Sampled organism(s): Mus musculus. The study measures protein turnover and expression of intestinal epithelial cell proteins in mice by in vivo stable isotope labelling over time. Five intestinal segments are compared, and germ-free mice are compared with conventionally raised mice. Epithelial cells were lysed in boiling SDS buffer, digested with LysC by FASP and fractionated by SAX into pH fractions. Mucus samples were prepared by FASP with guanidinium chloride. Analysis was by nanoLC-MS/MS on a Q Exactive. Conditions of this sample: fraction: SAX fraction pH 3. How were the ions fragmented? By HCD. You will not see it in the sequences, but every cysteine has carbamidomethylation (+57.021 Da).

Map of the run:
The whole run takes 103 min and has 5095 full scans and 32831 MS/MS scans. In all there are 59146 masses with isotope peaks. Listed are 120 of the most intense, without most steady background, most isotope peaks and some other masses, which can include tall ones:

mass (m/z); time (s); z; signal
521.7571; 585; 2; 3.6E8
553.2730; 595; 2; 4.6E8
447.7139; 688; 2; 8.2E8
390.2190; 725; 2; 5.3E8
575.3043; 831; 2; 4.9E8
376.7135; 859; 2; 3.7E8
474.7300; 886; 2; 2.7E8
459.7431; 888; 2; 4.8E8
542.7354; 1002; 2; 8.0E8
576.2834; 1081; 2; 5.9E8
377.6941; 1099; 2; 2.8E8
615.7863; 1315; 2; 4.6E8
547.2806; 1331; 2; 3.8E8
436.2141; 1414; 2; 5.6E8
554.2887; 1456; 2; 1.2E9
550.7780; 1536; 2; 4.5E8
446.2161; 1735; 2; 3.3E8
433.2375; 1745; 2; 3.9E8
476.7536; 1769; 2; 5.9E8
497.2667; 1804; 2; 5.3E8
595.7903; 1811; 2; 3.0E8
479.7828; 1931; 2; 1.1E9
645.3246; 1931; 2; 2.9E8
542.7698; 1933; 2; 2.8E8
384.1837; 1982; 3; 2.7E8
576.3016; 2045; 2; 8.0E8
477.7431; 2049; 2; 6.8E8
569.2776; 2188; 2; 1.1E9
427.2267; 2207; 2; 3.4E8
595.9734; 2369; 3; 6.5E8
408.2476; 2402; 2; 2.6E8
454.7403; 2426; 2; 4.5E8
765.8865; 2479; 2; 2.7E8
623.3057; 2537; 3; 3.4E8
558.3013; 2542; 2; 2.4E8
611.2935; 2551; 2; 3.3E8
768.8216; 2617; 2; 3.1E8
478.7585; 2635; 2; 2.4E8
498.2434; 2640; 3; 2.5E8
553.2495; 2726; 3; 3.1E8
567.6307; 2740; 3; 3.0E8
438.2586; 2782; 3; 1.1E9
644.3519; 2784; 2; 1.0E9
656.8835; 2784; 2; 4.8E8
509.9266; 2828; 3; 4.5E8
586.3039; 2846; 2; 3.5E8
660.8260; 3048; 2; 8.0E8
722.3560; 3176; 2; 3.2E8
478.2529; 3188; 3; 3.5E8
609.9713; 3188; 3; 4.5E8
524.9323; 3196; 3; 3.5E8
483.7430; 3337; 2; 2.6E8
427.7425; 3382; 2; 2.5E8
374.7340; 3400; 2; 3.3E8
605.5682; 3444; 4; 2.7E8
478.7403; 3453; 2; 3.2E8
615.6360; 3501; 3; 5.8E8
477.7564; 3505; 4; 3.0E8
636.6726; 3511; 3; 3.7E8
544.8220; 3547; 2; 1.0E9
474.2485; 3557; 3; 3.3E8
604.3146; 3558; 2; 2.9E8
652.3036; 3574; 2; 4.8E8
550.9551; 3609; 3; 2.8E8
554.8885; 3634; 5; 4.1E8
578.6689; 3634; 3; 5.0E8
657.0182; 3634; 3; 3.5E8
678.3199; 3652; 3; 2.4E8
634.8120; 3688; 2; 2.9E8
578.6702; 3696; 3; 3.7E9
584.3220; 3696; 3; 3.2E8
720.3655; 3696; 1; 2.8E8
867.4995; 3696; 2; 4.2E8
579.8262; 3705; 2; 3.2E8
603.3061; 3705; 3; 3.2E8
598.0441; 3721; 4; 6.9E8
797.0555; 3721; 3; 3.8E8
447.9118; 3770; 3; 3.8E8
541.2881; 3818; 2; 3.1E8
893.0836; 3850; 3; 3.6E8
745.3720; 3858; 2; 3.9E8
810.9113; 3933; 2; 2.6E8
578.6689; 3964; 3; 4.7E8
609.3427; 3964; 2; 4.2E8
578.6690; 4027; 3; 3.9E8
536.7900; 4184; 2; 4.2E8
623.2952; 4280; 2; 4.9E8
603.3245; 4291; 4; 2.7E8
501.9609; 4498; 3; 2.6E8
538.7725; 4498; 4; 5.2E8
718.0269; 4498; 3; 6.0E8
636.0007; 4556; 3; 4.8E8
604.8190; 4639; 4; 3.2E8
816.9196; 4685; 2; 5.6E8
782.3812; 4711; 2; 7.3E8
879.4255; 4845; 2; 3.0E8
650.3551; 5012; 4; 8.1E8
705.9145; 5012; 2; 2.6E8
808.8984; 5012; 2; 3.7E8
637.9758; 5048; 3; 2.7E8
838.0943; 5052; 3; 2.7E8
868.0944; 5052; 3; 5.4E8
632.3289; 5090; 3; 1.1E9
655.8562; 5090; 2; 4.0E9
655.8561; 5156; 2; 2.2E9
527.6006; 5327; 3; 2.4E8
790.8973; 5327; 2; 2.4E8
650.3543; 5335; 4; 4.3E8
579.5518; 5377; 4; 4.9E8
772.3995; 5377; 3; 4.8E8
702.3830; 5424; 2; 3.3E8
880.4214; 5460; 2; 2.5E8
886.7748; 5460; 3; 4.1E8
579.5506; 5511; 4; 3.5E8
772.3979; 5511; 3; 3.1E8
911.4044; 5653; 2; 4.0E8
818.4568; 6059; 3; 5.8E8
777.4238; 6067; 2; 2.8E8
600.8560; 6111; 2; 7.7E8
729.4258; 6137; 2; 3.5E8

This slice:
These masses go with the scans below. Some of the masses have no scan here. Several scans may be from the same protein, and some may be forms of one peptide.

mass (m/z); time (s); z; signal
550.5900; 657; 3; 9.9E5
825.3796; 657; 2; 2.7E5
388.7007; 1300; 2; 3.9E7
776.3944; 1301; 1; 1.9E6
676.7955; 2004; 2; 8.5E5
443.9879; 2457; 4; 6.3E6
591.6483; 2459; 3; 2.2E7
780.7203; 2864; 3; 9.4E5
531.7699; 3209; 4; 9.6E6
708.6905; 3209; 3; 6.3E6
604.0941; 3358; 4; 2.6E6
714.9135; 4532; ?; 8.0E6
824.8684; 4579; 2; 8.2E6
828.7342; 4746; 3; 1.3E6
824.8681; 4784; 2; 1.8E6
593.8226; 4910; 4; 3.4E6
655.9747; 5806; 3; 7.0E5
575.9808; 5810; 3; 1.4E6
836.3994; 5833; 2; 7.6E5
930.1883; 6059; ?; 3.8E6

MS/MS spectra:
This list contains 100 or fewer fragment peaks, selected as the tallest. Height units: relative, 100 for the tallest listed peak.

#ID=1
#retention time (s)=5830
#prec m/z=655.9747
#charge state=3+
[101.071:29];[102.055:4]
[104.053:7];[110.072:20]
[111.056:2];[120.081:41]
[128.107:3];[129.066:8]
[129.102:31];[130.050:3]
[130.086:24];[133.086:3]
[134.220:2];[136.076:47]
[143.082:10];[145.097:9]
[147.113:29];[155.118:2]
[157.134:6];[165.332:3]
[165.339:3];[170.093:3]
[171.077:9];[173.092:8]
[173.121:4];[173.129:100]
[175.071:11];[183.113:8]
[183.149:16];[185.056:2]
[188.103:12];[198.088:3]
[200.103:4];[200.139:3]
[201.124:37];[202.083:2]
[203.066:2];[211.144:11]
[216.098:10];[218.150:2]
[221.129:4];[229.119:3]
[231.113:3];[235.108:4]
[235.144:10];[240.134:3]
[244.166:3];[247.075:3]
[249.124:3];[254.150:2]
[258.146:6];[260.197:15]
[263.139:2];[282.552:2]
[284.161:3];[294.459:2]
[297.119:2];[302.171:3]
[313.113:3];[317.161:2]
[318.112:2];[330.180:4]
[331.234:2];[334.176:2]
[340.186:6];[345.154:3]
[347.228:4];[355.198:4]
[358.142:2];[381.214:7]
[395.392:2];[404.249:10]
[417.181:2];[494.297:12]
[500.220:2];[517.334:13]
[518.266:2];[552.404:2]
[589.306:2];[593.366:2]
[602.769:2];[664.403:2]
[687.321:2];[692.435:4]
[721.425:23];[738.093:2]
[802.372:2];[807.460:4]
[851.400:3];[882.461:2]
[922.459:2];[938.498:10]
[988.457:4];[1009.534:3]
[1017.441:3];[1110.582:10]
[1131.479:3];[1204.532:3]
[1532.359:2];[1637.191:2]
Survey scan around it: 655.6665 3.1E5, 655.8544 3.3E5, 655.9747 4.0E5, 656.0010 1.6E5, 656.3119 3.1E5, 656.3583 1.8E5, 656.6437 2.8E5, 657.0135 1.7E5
Leading candidate: NTFTVAQSEHFDAHYAK
How sure: 0.99
From: Sulfotransferase 1A1 (Sult1a1, P52840)
Labelled peaks:
ion	m/z
y1	147.113
y2	218.150
y3	381.214
y4	518.266
y5	589.306
y7	851.400
y8	988.457
y10	1204.532
y10^2+	602.769
y14^2+	802.372
b2	216.098
y1-H2O	129.102
y1-NH3	130.086
y2-H2O	200.139
y2-NH3	201.124
b2-H2O	198.088
b3-H2O	345.154
a2	188.103
imm. Q	101.071
imm. E	102.055
imm. H	110.072
imm. F	120.081
imm. Y	136.076

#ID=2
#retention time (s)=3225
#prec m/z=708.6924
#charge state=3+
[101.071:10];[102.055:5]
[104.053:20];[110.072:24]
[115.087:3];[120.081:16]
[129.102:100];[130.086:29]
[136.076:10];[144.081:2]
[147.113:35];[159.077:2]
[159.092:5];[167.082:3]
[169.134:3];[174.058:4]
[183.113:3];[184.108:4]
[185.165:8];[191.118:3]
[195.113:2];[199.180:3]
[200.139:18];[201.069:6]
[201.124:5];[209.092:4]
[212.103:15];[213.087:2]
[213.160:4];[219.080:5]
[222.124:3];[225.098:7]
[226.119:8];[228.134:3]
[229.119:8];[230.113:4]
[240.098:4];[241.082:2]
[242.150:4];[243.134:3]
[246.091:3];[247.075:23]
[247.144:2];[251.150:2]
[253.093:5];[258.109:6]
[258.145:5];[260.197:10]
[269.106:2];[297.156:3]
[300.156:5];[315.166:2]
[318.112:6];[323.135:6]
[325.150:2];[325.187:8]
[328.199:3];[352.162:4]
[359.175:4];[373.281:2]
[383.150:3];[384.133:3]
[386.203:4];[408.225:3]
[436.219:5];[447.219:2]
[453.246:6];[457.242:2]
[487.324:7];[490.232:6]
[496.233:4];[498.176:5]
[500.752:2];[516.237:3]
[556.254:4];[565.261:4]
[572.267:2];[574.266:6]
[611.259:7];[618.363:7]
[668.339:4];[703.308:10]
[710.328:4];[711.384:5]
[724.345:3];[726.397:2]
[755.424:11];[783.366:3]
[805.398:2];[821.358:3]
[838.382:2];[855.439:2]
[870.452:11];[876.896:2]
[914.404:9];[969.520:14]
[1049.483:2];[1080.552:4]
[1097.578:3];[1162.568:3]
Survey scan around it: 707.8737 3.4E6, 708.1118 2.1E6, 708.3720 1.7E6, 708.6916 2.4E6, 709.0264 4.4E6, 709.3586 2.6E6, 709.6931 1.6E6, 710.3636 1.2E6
Leading candidate: MDAKQEPNLQVDHMNLLK
How sure: 0.99
From: Nucleobindin-1 (Nucb1, Q02819)
Labelled peaks:
ion	m/z
y1	147.113
y2	260.197
y3	373.281
y4	487.324
y5	618.363
y6	755.424
y7	870.452
y8	969.520
y9	1097.578
y12^2+	711.384
b2	247.075
b3	318.112
b5	574.266
b6	703.308
b6^2+	352.162
b8	914.404
y1-H2O	129.102
y1-NH3	130.086
y9-NH3	1080.552
b5-H2O	556.254
a2	219.080
internal-DAK	315.166
internal-PNL	325.187
internal-AKQ	328.199
internal-MNL	359.175
internal-HMN	383.150
internal-DHM	384.133
internal-KQE	386.203
internal-PNLQ	453.246
internal-AKQE	457.242
internal-HMNL	496.233
internal-DHMN	498.176
imm. Q	101.071
imm. E	102.055
imm. M	104.053
imm. H	110.072

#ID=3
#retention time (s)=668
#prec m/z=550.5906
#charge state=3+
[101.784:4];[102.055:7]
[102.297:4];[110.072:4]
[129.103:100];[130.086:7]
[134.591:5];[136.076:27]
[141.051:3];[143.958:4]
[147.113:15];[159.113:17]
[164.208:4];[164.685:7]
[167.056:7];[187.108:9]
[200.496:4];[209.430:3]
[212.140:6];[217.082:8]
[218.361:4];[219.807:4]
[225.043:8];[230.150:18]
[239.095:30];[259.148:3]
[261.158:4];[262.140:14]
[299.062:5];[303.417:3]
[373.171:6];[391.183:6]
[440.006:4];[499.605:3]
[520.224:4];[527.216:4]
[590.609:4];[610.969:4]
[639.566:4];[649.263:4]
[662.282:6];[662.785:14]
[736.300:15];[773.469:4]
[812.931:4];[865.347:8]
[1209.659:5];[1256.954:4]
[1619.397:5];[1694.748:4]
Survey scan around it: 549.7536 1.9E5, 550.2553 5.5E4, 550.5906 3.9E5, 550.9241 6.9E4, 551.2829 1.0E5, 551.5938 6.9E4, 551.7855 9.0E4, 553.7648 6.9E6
Leading candidate: TKPPPTYESEEEDK
How sure: 0.99
From: Bromodomain-containing protein 4 (Brd4, Q9ESU6)
Labelled peaks:
ion	m/z
y1	147.113
y2	262.140
y3	391.183
y4	520.224
y5	649.263
y6	736.300
y7	865.347
y11^2+	662.282
b2	230.150
b5^2+	261.158
y1-H2O	129.103
y1-NH3	130.086
y3-H2O	373.171
b2-H2O	212.140
imm. E	102.055
imm. Y	136.076

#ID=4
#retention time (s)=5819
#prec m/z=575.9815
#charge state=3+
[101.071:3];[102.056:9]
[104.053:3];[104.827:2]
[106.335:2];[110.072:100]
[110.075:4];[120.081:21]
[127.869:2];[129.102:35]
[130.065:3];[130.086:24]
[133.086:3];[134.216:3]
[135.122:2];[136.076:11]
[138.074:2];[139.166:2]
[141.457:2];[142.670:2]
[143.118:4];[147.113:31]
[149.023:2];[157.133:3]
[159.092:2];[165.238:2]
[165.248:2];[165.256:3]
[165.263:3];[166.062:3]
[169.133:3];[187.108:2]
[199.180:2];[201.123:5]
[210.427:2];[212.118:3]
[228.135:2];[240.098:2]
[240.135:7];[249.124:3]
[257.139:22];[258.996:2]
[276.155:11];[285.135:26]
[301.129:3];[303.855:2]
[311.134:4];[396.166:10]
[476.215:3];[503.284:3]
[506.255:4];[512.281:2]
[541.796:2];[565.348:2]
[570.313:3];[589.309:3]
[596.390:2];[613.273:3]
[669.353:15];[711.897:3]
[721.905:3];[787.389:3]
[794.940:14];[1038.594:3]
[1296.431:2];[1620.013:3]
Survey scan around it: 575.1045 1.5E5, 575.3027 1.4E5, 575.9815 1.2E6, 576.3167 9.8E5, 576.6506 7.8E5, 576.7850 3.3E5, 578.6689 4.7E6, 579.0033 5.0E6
Leading candidate: HFEQAIERVIGGLEK
How sure: 0.99
From: Mitochondrial inner membrane m-AAA protease component AFG3L2 (Afg3l2, Q8JZQ2) (or a close relative)
Labelled peaks:
ion	m/z
y1	147.113
y2	276.155
y5	503.284
y14^2+	794.940
b2	285.135
b5	613.273
b8^2+	506.255
b12^2+	669.353
y1-H2O	129.102
y1-NH3	130.086
b3-H2O	396.166
a2	257.139
internal-IGG	228.135
internal-FEQA	476.215
imm. Q	101.071
imm. E	102.056
imm. H	110.072
imm. F	120.081

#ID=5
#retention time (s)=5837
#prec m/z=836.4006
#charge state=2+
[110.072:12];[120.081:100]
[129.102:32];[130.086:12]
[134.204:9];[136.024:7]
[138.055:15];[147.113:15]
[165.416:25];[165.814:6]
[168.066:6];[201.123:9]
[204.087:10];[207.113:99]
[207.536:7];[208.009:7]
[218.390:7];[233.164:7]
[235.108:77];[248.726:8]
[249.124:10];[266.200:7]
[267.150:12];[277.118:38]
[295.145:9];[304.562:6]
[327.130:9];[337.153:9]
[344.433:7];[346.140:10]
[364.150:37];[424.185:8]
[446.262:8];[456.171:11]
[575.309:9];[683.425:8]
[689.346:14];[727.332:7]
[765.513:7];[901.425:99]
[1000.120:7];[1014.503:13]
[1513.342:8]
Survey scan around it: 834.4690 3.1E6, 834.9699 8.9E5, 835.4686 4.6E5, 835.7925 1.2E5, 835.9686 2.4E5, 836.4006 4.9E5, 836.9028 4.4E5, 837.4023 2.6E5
Leading candidate: SFEFFLPDNEEGLK
How sure: 0.99
From: 6-phosphofructo-2-kinase/fructose-2,6-bisphosphatase 4 (Pfkfb4, Q6DTY7)
Labelled peaks:
ion	m/z
y1	147.113
y4	446.262
y6	689.346
y8	901.425
y9	1014.503
b2	235.108
b3	364.150
y1-H2O	129.102
y1-NH3	130.086
b3-H2O	346.140
a2	207.113
internal-FE-CO	249.124
internal-FF-CO	267.150
internal-FE	277.118
internal-FF	295.145
internal-PDN	327.130
internal-FEF	424.185
internal-PDNE	456.171
imm. F	120.081

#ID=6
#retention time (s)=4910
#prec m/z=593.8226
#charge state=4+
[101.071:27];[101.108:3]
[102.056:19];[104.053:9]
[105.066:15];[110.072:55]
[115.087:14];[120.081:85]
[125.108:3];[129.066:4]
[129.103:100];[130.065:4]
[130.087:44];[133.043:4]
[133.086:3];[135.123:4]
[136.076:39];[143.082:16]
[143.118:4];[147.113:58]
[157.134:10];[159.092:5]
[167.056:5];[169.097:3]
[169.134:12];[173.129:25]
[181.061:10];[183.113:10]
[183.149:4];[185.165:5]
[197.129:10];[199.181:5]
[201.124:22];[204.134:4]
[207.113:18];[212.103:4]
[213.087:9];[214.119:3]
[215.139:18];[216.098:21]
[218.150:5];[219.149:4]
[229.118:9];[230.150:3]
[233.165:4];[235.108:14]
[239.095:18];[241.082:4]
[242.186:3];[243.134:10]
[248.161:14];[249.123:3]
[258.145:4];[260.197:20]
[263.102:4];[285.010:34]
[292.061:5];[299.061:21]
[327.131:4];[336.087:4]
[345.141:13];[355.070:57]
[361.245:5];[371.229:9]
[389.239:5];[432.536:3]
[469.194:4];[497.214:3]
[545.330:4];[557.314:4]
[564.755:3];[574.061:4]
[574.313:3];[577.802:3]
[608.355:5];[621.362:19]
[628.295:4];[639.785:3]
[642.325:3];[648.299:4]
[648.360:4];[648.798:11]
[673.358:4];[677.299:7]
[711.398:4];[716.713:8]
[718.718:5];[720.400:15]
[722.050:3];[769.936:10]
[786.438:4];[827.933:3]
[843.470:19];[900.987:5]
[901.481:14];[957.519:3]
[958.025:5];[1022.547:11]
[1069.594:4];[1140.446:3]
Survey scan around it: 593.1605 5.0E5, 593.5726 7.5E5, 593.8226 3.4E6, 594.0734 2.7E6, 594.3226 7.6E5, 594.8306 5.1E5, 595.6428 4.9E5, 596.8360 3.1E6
Leading candidate: LSQELDFVSHNVRTKLDELK at M+1
How sure: 0.99
From: Nucleobindin-1 (Nucb1, Q02819)
Labelled peaks:
ion	m/z
y1	147.113
y2	260.197
y3	389.239
y10^2+	608.355
y12^2+	720.400
y13^2+	769.936
y14^2+	843.470
y15^2+	900.987
y16^2+	957.519
b2	201.124
y1-H2O	129.103
y1-NH3	130.087
y2-H2O	242.186
y3-H2O	371.229
y12-H2O^2+	711.398
b2-H2O	183.113
a2	173.129
internal-SQE-H2O	327.131
internal-SQE	345.141
imm. Q	101.071
imm. K	101.108
imm. E	102.056
imm. H	110.072
imm. F	120.081
y15^2+ isotope	901.481
y16^2+ isotope	958.025

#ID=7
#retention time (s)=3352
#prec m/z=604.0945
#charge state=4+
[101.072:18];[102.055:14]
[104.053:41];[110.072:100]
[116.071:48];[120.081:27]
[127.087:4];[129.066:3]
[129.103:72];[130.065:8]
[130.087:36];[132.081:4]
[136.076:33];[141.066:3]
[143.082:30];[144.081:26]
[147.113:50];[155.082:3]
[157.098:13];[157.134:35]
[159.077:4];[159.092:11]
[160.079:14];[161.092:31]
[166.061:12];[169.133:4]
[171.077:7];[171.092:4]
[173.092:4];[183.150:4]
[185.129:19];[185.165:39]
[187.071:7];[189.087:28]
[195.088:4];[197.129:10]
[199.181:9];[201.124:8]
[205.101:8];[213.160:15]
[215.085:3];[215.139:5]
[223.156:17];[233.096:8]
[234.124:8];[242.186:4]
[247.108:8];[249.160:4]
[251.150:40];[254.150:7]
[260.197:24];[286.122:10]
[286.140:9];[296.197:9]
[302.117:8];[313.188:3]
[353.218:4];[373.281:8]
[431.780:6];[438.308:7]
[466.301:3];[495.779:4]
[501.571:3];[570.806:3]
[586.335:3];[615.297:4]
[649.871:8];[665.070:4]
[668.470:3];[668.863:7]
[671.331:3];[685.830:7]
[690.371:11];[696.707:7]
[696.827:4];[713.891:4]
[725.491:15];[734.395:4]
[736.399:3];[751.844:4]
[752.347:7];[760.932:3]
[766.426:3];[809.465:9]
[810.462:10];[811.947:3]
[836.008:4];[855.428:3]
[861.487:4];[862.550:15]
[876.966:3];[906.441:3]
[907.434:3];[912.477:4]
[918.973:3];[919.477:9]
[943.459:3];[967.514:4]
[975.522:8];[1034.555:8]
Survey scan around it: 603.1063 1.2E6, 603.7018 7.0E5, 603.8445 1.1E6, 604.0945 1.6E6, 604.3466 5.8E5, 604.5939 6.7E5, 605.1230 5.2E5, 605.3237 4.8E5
Leading candidate: STMTALHPRSGVALQHGPVVLLK at M+1
How sure: 0.90
From: Epididymis-specific alpha-mannosidase (Man2b2, O54782)
Labelled peaks:
ion	m/z
y1	147.113
y2	260.197
y3	373.281
y6	668.470
y7	725.491
y8	862.550
y8^2+	431.780
y16^2+	836.008
b2	189.087
y1-H2O	129.103
y1-NH3	130.087
y2-H2O	242.186
b2-H2O	171.077
b3-H2O	302.117
b18-H2O^2+	912.477
a2	161.092
internal-GPV	254.150
internal-PVV	296.197
internal-ALQ	313.188
internal-GPVV	353.218
imm. Q	101.072
imm. M	104.053
imm. H	110.072

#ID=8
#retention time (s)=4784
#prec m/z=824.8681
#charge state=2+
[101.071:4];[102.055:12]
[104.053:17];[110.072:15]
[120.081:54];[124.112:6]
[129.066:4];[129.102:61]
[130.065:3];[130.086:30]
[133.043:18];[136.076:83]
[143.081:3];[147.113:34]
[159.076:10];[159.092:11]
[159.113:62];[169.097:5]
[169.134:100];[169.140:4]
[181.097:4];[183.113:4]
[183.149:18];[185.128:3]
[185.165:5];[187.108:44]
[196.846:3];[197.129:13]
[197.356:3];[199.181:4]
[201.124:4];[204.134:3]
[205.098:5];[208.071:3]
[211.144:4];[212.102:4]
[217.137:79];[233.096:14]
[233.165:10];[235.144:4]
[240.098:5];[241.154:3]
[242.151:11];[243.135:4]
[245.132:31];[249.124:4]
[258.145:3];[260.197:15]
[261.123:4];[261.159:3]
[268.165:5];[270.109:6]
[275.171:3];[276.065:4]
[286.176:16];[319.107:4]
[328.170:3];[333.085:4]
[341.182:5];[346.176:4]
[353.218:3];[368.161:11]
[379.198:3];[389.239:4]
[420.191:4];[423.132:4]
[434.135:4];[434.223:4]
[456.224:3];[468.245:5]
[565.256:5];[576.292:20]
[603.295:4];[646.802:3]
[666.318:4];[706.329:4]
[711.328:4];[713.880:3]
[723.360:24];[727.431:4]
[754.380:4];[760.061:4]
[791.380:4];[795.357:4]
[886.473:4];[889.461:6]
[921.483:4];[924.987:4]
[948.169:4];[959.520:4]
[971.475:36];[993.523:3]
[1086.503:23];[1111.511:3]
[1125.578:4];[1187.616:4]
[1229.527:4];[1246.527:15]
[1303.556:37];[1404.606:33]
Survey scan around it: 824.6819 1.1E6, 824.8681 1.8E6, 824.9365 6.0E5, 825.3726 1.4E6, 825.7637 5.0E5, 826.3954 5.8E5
Leading candidate: LMTGCDFTFRCQI
How sure: 0.50
Also possible: IMTGCDFTFRCQI - 0.50
From: Sulfotransferase 1A1 (Sult1a1, P52840)
Labelled peaks, assuming the first:
ion	m/z
y3	420.191
y4	576.292
y5	723.360
y7	971.475
y8	1086.503
y9	1246.527
y10	1303.556
y11	1404.606
b2	245.132
b3	346.176
y2-H2O	242.151
y2-NH3	243.135
y5-NH3	706.329
b3-H2O	328.170
a2	217.137
internal-TGC	319.107
internal-GCD	333.085
internal-CDF	423.132
internal-TGCD	434.135
internal-TFRC	565.256
imm. Q	101.071
imm. M	104.053
imm. F	120.081
imm. C(cam)	133.043

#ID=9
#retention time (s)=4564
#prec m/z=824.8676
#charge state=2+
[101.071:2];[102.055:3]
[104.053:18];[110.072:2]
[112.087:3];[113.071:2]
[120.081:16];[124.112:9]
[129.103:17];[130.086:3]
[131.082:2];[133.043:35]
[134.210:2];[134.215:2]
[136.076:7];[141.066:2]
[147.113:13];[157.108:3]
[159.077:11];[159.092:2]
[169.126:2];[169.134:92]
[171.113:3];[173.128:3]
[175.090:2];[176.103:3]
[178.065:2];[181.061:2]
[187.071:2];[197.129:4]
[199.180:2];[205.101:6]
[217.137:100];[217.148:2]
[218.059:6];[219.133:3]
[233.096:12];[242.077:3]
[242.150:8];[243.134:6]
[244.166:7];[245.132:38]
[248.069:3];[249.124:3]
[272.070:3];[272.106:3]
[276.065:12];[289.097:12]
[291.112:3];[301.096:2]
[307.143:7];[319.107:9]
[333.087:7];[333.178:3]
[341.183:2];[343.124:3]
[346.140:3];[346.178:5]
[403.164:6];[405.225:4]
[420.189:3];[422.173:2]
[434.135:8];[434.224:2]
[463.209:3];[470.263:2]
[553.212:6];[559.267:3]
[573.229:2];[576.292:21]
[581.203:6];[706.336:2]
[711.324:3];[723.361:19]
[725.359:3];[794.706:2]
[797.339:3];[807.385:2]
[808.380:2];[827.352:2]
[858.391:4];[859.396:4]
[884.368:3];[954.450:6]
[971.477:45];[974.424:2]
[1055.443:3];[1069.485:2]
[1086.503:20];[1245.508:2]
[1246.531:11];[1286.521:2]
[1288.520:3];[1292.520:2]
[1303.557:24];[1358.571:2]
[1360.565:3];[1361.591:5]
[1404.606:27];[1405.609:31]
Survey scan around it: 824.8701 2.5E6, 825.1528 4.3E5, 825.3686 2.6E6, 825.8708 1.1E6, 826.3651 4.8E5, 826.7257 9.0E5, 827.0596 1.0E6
Leading candidate: LMTGCDFTFRCQI
How sure: 0.50
Also possible: IMTGCDFTFRCQI - 0.50
From: Sulfotransferase 1A1 (Sult1a1, P52840)
Labelled peaks, assuming the first:
ion	m/z
y3	420.189
y4	576.292
y5	723.361
y7	971.477
y8	1086.503
y9	1246.531
y10	1303.557
y11	1404.606
b2	245.132
b3	346.178
y2-H2O	242.150
y2-NH3	243.134
y3-NH3	403.164
y4-NH3	559.267
y5-NH3	706.336
y6-NH3	807.385
y7-NH3	954.450
y8-NH3	1069.485
y10-NH3	1286.521
a2	217.137
internal-TG-CO	131.082
internal-TG-H2O	141.066
internal-TG	159.077
internal-MT-CO	205.101
internal-GC	218.059
internal-MT	233.096
internal-CD-CO	248.069
internal-FT	249.124
internal-CD	276.065
internal-CQ	289.097
internal-TGC-H2O	301.096
internal-TGC	319.107
internal-GCD	333.087
internal-TFR	405.225
internal-TGCD	434.135
imm. Q	101.071
imm. M	104.053
imm. R-NH3	112.087
imm. F	120.081
imm. C(cam)	133.043
y11 isotope	1405.609

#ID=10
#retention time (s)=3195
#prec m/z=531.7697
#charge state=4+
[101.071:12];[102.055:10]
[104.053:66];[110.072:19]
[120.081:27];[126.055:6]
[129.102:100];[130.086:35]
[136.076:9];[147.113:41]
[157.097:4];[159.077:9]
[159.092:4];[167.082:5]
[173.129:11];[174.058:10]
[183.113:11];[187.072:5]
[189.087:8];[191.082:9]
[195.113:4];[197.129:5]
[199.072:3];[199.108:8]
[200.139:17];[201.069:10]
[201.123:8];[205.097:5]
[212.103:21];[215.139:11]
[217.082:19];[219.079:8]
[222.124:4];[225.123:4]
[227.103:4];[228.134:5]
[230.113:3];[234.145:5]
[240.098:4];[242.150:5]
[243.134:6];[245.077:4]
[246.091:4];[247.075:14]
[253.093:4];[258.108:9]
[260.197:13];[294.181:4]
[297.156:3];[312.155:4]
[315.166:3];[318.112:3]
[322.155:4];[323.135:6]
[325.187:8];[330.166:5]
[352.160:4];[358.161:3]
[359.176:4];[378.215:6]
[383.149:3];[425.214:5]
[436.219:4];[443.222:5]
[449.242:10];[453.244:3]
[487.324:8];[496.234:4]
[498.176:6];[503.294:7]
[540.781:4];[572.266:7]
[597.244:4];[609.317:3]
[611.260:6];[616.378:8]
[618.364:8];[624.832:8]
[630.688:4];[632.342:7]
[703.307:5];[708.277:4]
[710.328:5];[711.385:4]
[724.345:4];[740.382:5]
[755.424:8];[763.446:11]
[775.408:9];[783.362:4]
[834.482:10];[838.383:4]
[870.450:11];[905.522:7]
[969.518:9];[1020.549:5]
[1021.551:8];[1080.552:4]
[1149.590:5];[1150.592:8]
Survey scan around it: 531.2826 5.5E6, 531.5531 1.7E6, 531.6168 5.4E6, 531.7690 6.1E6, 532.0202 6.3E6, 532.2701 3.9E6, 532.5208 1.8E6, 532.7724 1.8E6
Same neutral mass as scan 2, in a different charge state and at about the same time. Recurring here: scan 2's y1, y2, y4, y5, y6, y7, y8 and y12^2+.
Leading candidate: MDAKQEPNLQVDHMNLLK
How sure: 0.99
From: Nucleobindin-1 (Nucb1, Q02819)
Labelled peaks:
ion	m/z
y1	147.113
y2	260.197
y4	487.324
y5	618.364
y6	755.424
y6^2+	378.215
y7	870.450
y8	969.518
y12^2+	711.385
b2	247.075
b3	318.112
b6	703.307
b6^2+	352.160
y1-H2O	129.102
y1-NH3	130.086
y9-NH3	1080.552
y9-NH3^2+	540.781
a2	219.079
internal-DAK	315.166
internal-PNL	325.187
internal-MNL	359.176
internal-HMN	383.149
internal-DAKQ	443.222
internal-PNLQ	453.244
internal-HMNL	496.234
internal-DHMN	498.176
imm. Q	101.071
imm. E	102.055
imm. M	104.053
imm. H	110.072

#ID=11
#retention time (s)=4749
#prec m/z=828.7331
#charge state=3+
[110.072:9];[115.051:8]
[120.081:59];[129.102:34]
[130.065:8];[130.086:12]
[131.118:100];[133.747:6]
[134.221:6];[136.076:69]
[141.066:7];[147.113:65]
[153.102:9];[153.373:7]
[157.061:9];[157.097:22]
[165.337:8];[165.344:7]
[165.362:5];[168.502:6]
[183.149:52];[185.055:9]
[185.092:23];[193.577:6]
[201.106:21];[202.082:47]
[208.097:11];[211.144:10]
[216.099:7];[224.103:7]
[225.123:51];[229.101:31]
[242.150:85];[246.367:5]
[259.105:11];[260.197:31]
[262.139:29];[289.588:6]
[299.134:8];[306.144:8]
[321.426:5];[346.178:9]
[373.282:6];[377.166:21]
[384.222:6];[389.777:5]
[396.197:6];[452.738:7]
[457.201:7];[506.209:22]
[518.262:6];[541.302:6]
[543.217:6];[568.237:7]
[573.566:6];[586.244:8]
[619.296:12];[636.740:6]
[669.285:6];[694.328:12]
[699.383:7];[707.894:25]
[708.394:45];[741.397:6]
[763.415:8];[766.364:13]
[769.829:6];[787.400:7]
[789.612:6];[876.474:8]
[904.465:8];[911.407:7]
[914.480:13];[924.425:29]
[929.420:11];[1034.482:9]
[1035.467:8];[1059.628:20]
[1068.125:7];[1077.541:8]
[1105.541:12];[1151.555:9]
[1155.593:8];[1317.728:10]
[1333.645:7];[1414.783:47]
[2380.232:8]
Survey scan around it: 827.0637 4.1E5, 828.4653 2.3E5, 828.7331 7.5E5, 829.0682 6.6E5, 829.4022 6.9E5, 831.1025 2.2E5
Leading candidate: SNPIPRNYYPMVQSAFIEDDK
How sure: 0.99
From: Epididymis-specific alpha-mannosidase (Man2b2, O54782)
Labelled peaks:
ion	m/z
y1	147.113
y2	262.139
y3	377.166
y4	506.209
y5	619.296
y6	766.364
y8	924.425
y10	1151.555
b2	202.082
b3	299.134
b9	1105.541
b11	1333.645
y1-H2O	129.102
y1-NH3	130.086
y9-H2O	1034.482
y9-NH3	1035.467
b2-NH3	185.055
a9	1077.541
internal-SAF	306.144
internal-PRNYY	694.328
imm. F	120.081
imm. Y	136.076
Further peaks fit a co-eluting peptide: IQPSGNTETLELLIK (2+), giving b2 242.150, y2 260.197, y3 373.282, y9 1059.628, y12 1317.728, y13 1414.783

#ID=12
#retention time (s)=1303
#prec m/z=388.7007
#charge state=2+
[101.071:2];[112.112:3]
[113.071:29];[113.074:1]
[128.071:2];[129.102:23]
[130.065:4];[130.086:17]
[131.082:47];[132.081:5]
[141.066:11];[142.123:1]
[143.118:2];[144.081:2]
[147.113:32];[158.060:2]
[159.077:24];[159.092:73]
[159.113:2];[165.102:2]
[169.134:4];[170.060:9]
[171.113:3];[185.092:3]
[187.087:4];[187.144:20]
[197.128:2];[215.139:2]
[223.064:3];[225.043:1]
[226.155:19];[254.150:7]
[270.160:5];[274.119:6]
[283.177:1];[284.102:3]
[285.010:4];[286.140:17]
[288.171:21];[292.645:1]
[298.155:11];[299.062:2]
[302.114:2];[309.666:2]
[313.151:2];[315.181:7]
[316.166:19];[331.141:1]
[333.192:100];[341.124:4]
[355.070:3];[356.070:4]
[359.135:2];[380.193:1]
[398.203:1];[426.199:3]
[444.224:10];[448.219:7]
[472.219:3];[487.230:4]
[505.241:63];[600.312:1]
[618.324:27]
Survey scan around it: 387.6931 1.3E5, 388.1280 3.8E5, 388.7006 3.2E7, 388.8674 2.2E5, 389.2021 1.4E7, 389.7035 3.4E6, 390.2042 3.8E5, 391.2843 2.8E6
Leading candidate: GTIGDWK
How sure: 0.99
From: Sulfotransferase 1A1 (Sult1a1, P52840) (or a close relative)
Labelled peaks:
ion	m/z
y1	147.113
y2	333.192
y3	448.219
y4	505.241
y5	618.324
y5^2+	309.666
b2	159.077
y1-H2O	129.102
y1-NH3	130.086
y2-H2O	315.181
y2-NH3	316.166
y4-H2O	487.230
y5-H2O	600.312
b2-H2O	141.066
b3-H2O	254.150
b5-H2O	426.199
a2	131.082
internal-IG-CO	143.118
internal-IG	171.113
internal-TI-CO	187.144
internal-TI-H2O	197.128
internal-TI	215.139
internal-DW-CO	274.119
internal-IGD	286.140
internal-DW	302.114
internal-GDW	359.135
internal-IGDW	472.219
imm. W	159.092

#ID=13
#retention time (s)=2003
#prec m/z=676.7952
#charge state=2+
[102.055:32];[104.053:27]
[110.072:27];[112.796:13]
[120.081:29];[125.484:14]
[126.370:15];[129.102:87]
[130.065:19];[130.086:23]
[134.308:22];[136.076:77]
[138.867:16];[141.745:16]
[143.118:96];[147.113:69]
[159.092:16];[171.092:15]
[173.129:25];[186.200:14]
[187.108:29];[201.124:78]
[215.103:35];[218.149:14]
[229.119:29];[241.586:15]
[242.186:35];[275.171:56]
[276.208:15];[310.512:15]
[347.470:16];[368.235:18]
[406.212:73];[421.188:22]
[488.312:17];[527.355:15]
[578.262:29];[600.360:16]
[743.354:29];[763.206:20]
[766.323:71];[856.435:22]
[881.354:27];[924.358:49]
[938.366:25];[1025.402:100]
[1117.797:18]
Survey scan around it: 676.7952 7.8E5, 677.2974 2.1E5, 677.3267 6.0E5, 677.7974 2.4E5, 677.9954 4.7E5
Leading candidate: VDISGN[Deamidated]GMGDMGAK
How sure: 0.99
From: F-actin-uncapping protein LRRC16A (Carmil1, Q6EDY6)
Labelled peaks:
ion	m/z
y1	147.113
y2	218.149
y3	275.171
y4	406.212
y6	578.262
y8	766.323
y9	881.354
y10	938.366
y11	1025.402
b2	215.103
y1-H2O	129.102
y1-NH3	130.086
y2-NH3	201.124
a2	187.108
internal-DI	229.119
imm. M	104.053

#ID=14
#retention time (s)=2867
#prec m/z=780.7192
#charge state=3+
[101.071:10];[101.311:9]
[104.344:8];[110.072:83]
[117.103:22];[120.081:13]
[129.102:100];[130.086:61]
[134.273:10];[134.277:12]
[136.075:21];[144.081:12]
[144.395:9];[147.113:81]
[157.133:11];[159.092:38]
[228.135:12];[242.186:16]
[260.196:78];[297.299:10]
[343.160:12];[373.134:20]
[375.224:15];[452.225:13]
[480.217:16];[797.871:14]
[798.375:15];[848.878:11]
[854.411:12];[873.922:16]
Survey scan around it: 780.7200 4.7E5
Leading candidate: VQDHLNSLRACGGDAIQEDLK at M+1
How sure: 0.90
From: F-actin-uncapping protein LRRC16A (Carmil1, Q6EDY6)
Labelled peaks:
ion	m/z
y1	147.113
y2	260.196
y3	375.224
y16^2+	873.922
b2	228.135
b3	343.160
b4	480.217
b15^2+	797.871
b16^2+	854.411
y1-H2O	129.102
y1-NH3	130.086
y2-H2O	242.186
a4	452.225
internal-QED	373.134
imm. Q	101.071
imm. H	110.072
b15^2+ isotope	798.375

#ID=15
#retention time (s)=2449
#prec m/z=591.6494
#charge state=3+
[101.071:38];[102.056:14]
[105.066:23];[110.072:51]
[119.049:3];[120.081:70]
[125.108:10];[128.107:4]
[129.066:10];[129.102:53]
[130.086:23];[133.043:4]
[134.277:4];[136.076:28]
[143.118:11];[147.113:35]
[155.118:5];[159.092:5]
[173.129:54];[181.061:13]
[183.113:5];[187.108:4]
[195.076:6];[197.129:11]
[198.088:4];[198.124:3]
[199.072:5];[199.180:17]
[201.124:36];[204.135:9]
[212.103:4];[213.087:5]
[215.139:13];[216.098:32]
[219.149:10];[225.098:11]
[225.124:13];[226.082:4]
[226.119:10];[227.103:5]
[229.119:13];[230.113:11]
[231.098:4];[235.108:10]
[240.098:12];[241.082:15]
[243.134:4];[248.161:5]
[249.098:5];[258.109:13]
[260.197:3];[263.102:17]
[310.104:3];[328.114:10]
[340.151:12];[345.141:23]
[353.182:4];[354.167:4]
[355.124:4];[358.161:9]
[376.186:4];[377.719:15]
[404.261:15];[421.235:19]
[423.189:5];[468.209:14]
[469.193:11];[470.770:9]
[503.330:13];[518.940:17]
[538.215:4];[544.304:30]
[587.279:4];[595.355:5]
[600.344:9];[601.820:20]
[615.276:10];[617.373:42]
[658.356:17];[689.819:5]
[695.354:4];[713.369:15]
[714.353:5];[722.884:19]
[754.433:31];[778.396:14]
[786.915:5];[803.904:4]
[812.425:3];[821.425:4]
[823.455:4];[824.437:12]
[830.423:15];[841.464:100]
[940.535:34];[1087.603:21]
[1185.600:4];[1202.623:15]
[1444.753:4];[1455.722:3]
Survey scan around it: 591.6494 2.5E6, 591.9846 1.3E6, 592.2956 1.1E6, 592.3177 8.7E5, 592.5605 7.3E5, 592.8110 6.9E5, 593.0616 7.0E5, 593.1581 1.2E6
Leading candidate: LSQELDFVSHNVRTK
How sure: 0.99
From: Nucleobindin-1 (Nucb1, Q02819)
Labelled peaks:
ion	m/z
y1	147.113
y2	248.161
y3	404.261
y4	503.330
y5	617.373
y6	754.433
y6^2+	377.719
y7	841.464
y7^2+	421.235
y8	940.535
y8^2+	470.770
y9	1087.603
y9^2+	544.304
y10	1202.623
y10^2+	601.820
y11^2+	658.356
y12	1444.753
y12^2+	722.884
y13^2+	786.915
y14^2+	830.423
b2	201.124
y1-H2O	129.102
y1-NH3	130.086
y5-NH3	600.344
y7-H2O	823.455
y7-NH3	824.437
y10-NH3	1185.600
y13-NH3^2+	778.396
y14-H2O^2+	821.425
b2-H2O	183.113
a2	173.129
internal-VS	187.108
internal-SQ-H2O	198.088
internal-EL-CO	215.139
internal-SQ	216.098
internal-SH	225.098
internal-EL-H2O	225.124
internal-LD	229.119
internal-QE-CO	230.113
internal-DF-CO	235.108
internal-QE-H2O	240.098
internal-EL	243.134
internal-QE	258.109
internal-DF	263.102
internal-ELD-H2O	340.151
internal-SQE	345.141
internal-ELD	358.161
internal-LDF	376.186
imm. Q	101.071
imm. E	102.056
imm. H	110.072
imm. F	120.081

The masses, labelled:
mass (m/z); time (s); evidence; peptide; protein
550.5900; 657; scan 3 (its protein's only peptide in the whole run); TKPPPTYESEEEDK; Brd4 (rests on one peptide)
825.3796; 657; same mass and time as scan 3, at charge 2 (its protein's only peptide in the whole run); TKPPPTYESEEEDK; Brd4 (rests on one peptide)
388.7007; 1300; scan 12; GTIGDWK; Sult1a1 (or a close relative)
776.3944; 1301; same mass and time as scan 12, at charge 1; GTIGDWK; Sult1a1 (or a close relative)
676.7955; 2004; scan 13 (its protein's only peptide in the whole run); VDISGN[Deamidated]GMGDMGAK; Carmil1 (rests on one peptide)
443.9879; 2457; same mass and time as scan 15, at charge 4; LSQELDFVSHNVRTK; Nucb1
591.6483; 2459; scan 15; LSQELDFVSHNVRTK; Nucb1
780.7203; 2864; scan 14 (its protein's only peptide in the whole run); VQDHLNSLRACGGDAIQEDLK at M+1; Carmil1 (rests on one peptide)
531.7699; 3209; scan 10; MDAKQEPNLQVDHMNLLK; Nucb1
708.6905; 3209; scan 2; MDAKQEPNLQVDHMNLLK; Nucb1
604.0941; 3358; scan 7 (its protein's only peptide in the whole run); STMTALHPRSGVALQHGPVVLLK at M+1; Man2b2 (rests on one peptide)
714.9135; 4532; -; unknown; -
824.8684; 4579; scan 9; LMTGCDFTFRCQI (I or L uncertain); Sult1a1
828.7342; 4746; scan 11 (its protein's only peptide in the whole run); SNPIPRNYYPMVQSAFIEDDK; Man2b2 (rests on one peptide)
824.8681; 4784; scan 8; LMTGCDFTFRCQI (I or L uncertain); Sult1a1
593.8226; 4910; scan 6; LSQELDFVSHNVRTKLDELK at M+1; Nucb1
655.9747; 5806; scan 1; NTFTVAQSEHFDAHYAK; Sult1a1
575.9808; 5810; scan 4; HFEQAIERVIGGLEK; Afg3l2 (or a close relative)
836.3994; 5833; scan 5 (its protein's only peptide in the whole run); SFEFFLPDNEEGLK; Pfkfb4 (rests on one peptide)
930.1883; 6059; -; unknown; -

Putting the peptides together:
- Scans 1, 8, 9 and 12: 3 peptides of Sulfotransferase 1A1 (Sult1a1, P52840). These scans cover residues 255-291 of its 291 residues. 1 of the peptides could also come from a close relative.
- Scans 2, 6, 10 and 15: 3 peptides of Nucleobindin-1 (Nucb1, Q02819). These scans cover residues 84-103 and 118-135 of its 459 residues.
- Scans 7 and 11: 2 peptides of Epididymis-specific alpha-mannosidase (Man2b2, O54782). These scans cover residues 758-778 and 839-861 of its 1018 residues.
- Scans 13 and 14: 2 peptides of F-actin-uncapping protein LRRC16A (Carmil1, Q6EDY6). These scans cover residues 580-593 and 702-722 of its 1374 residues.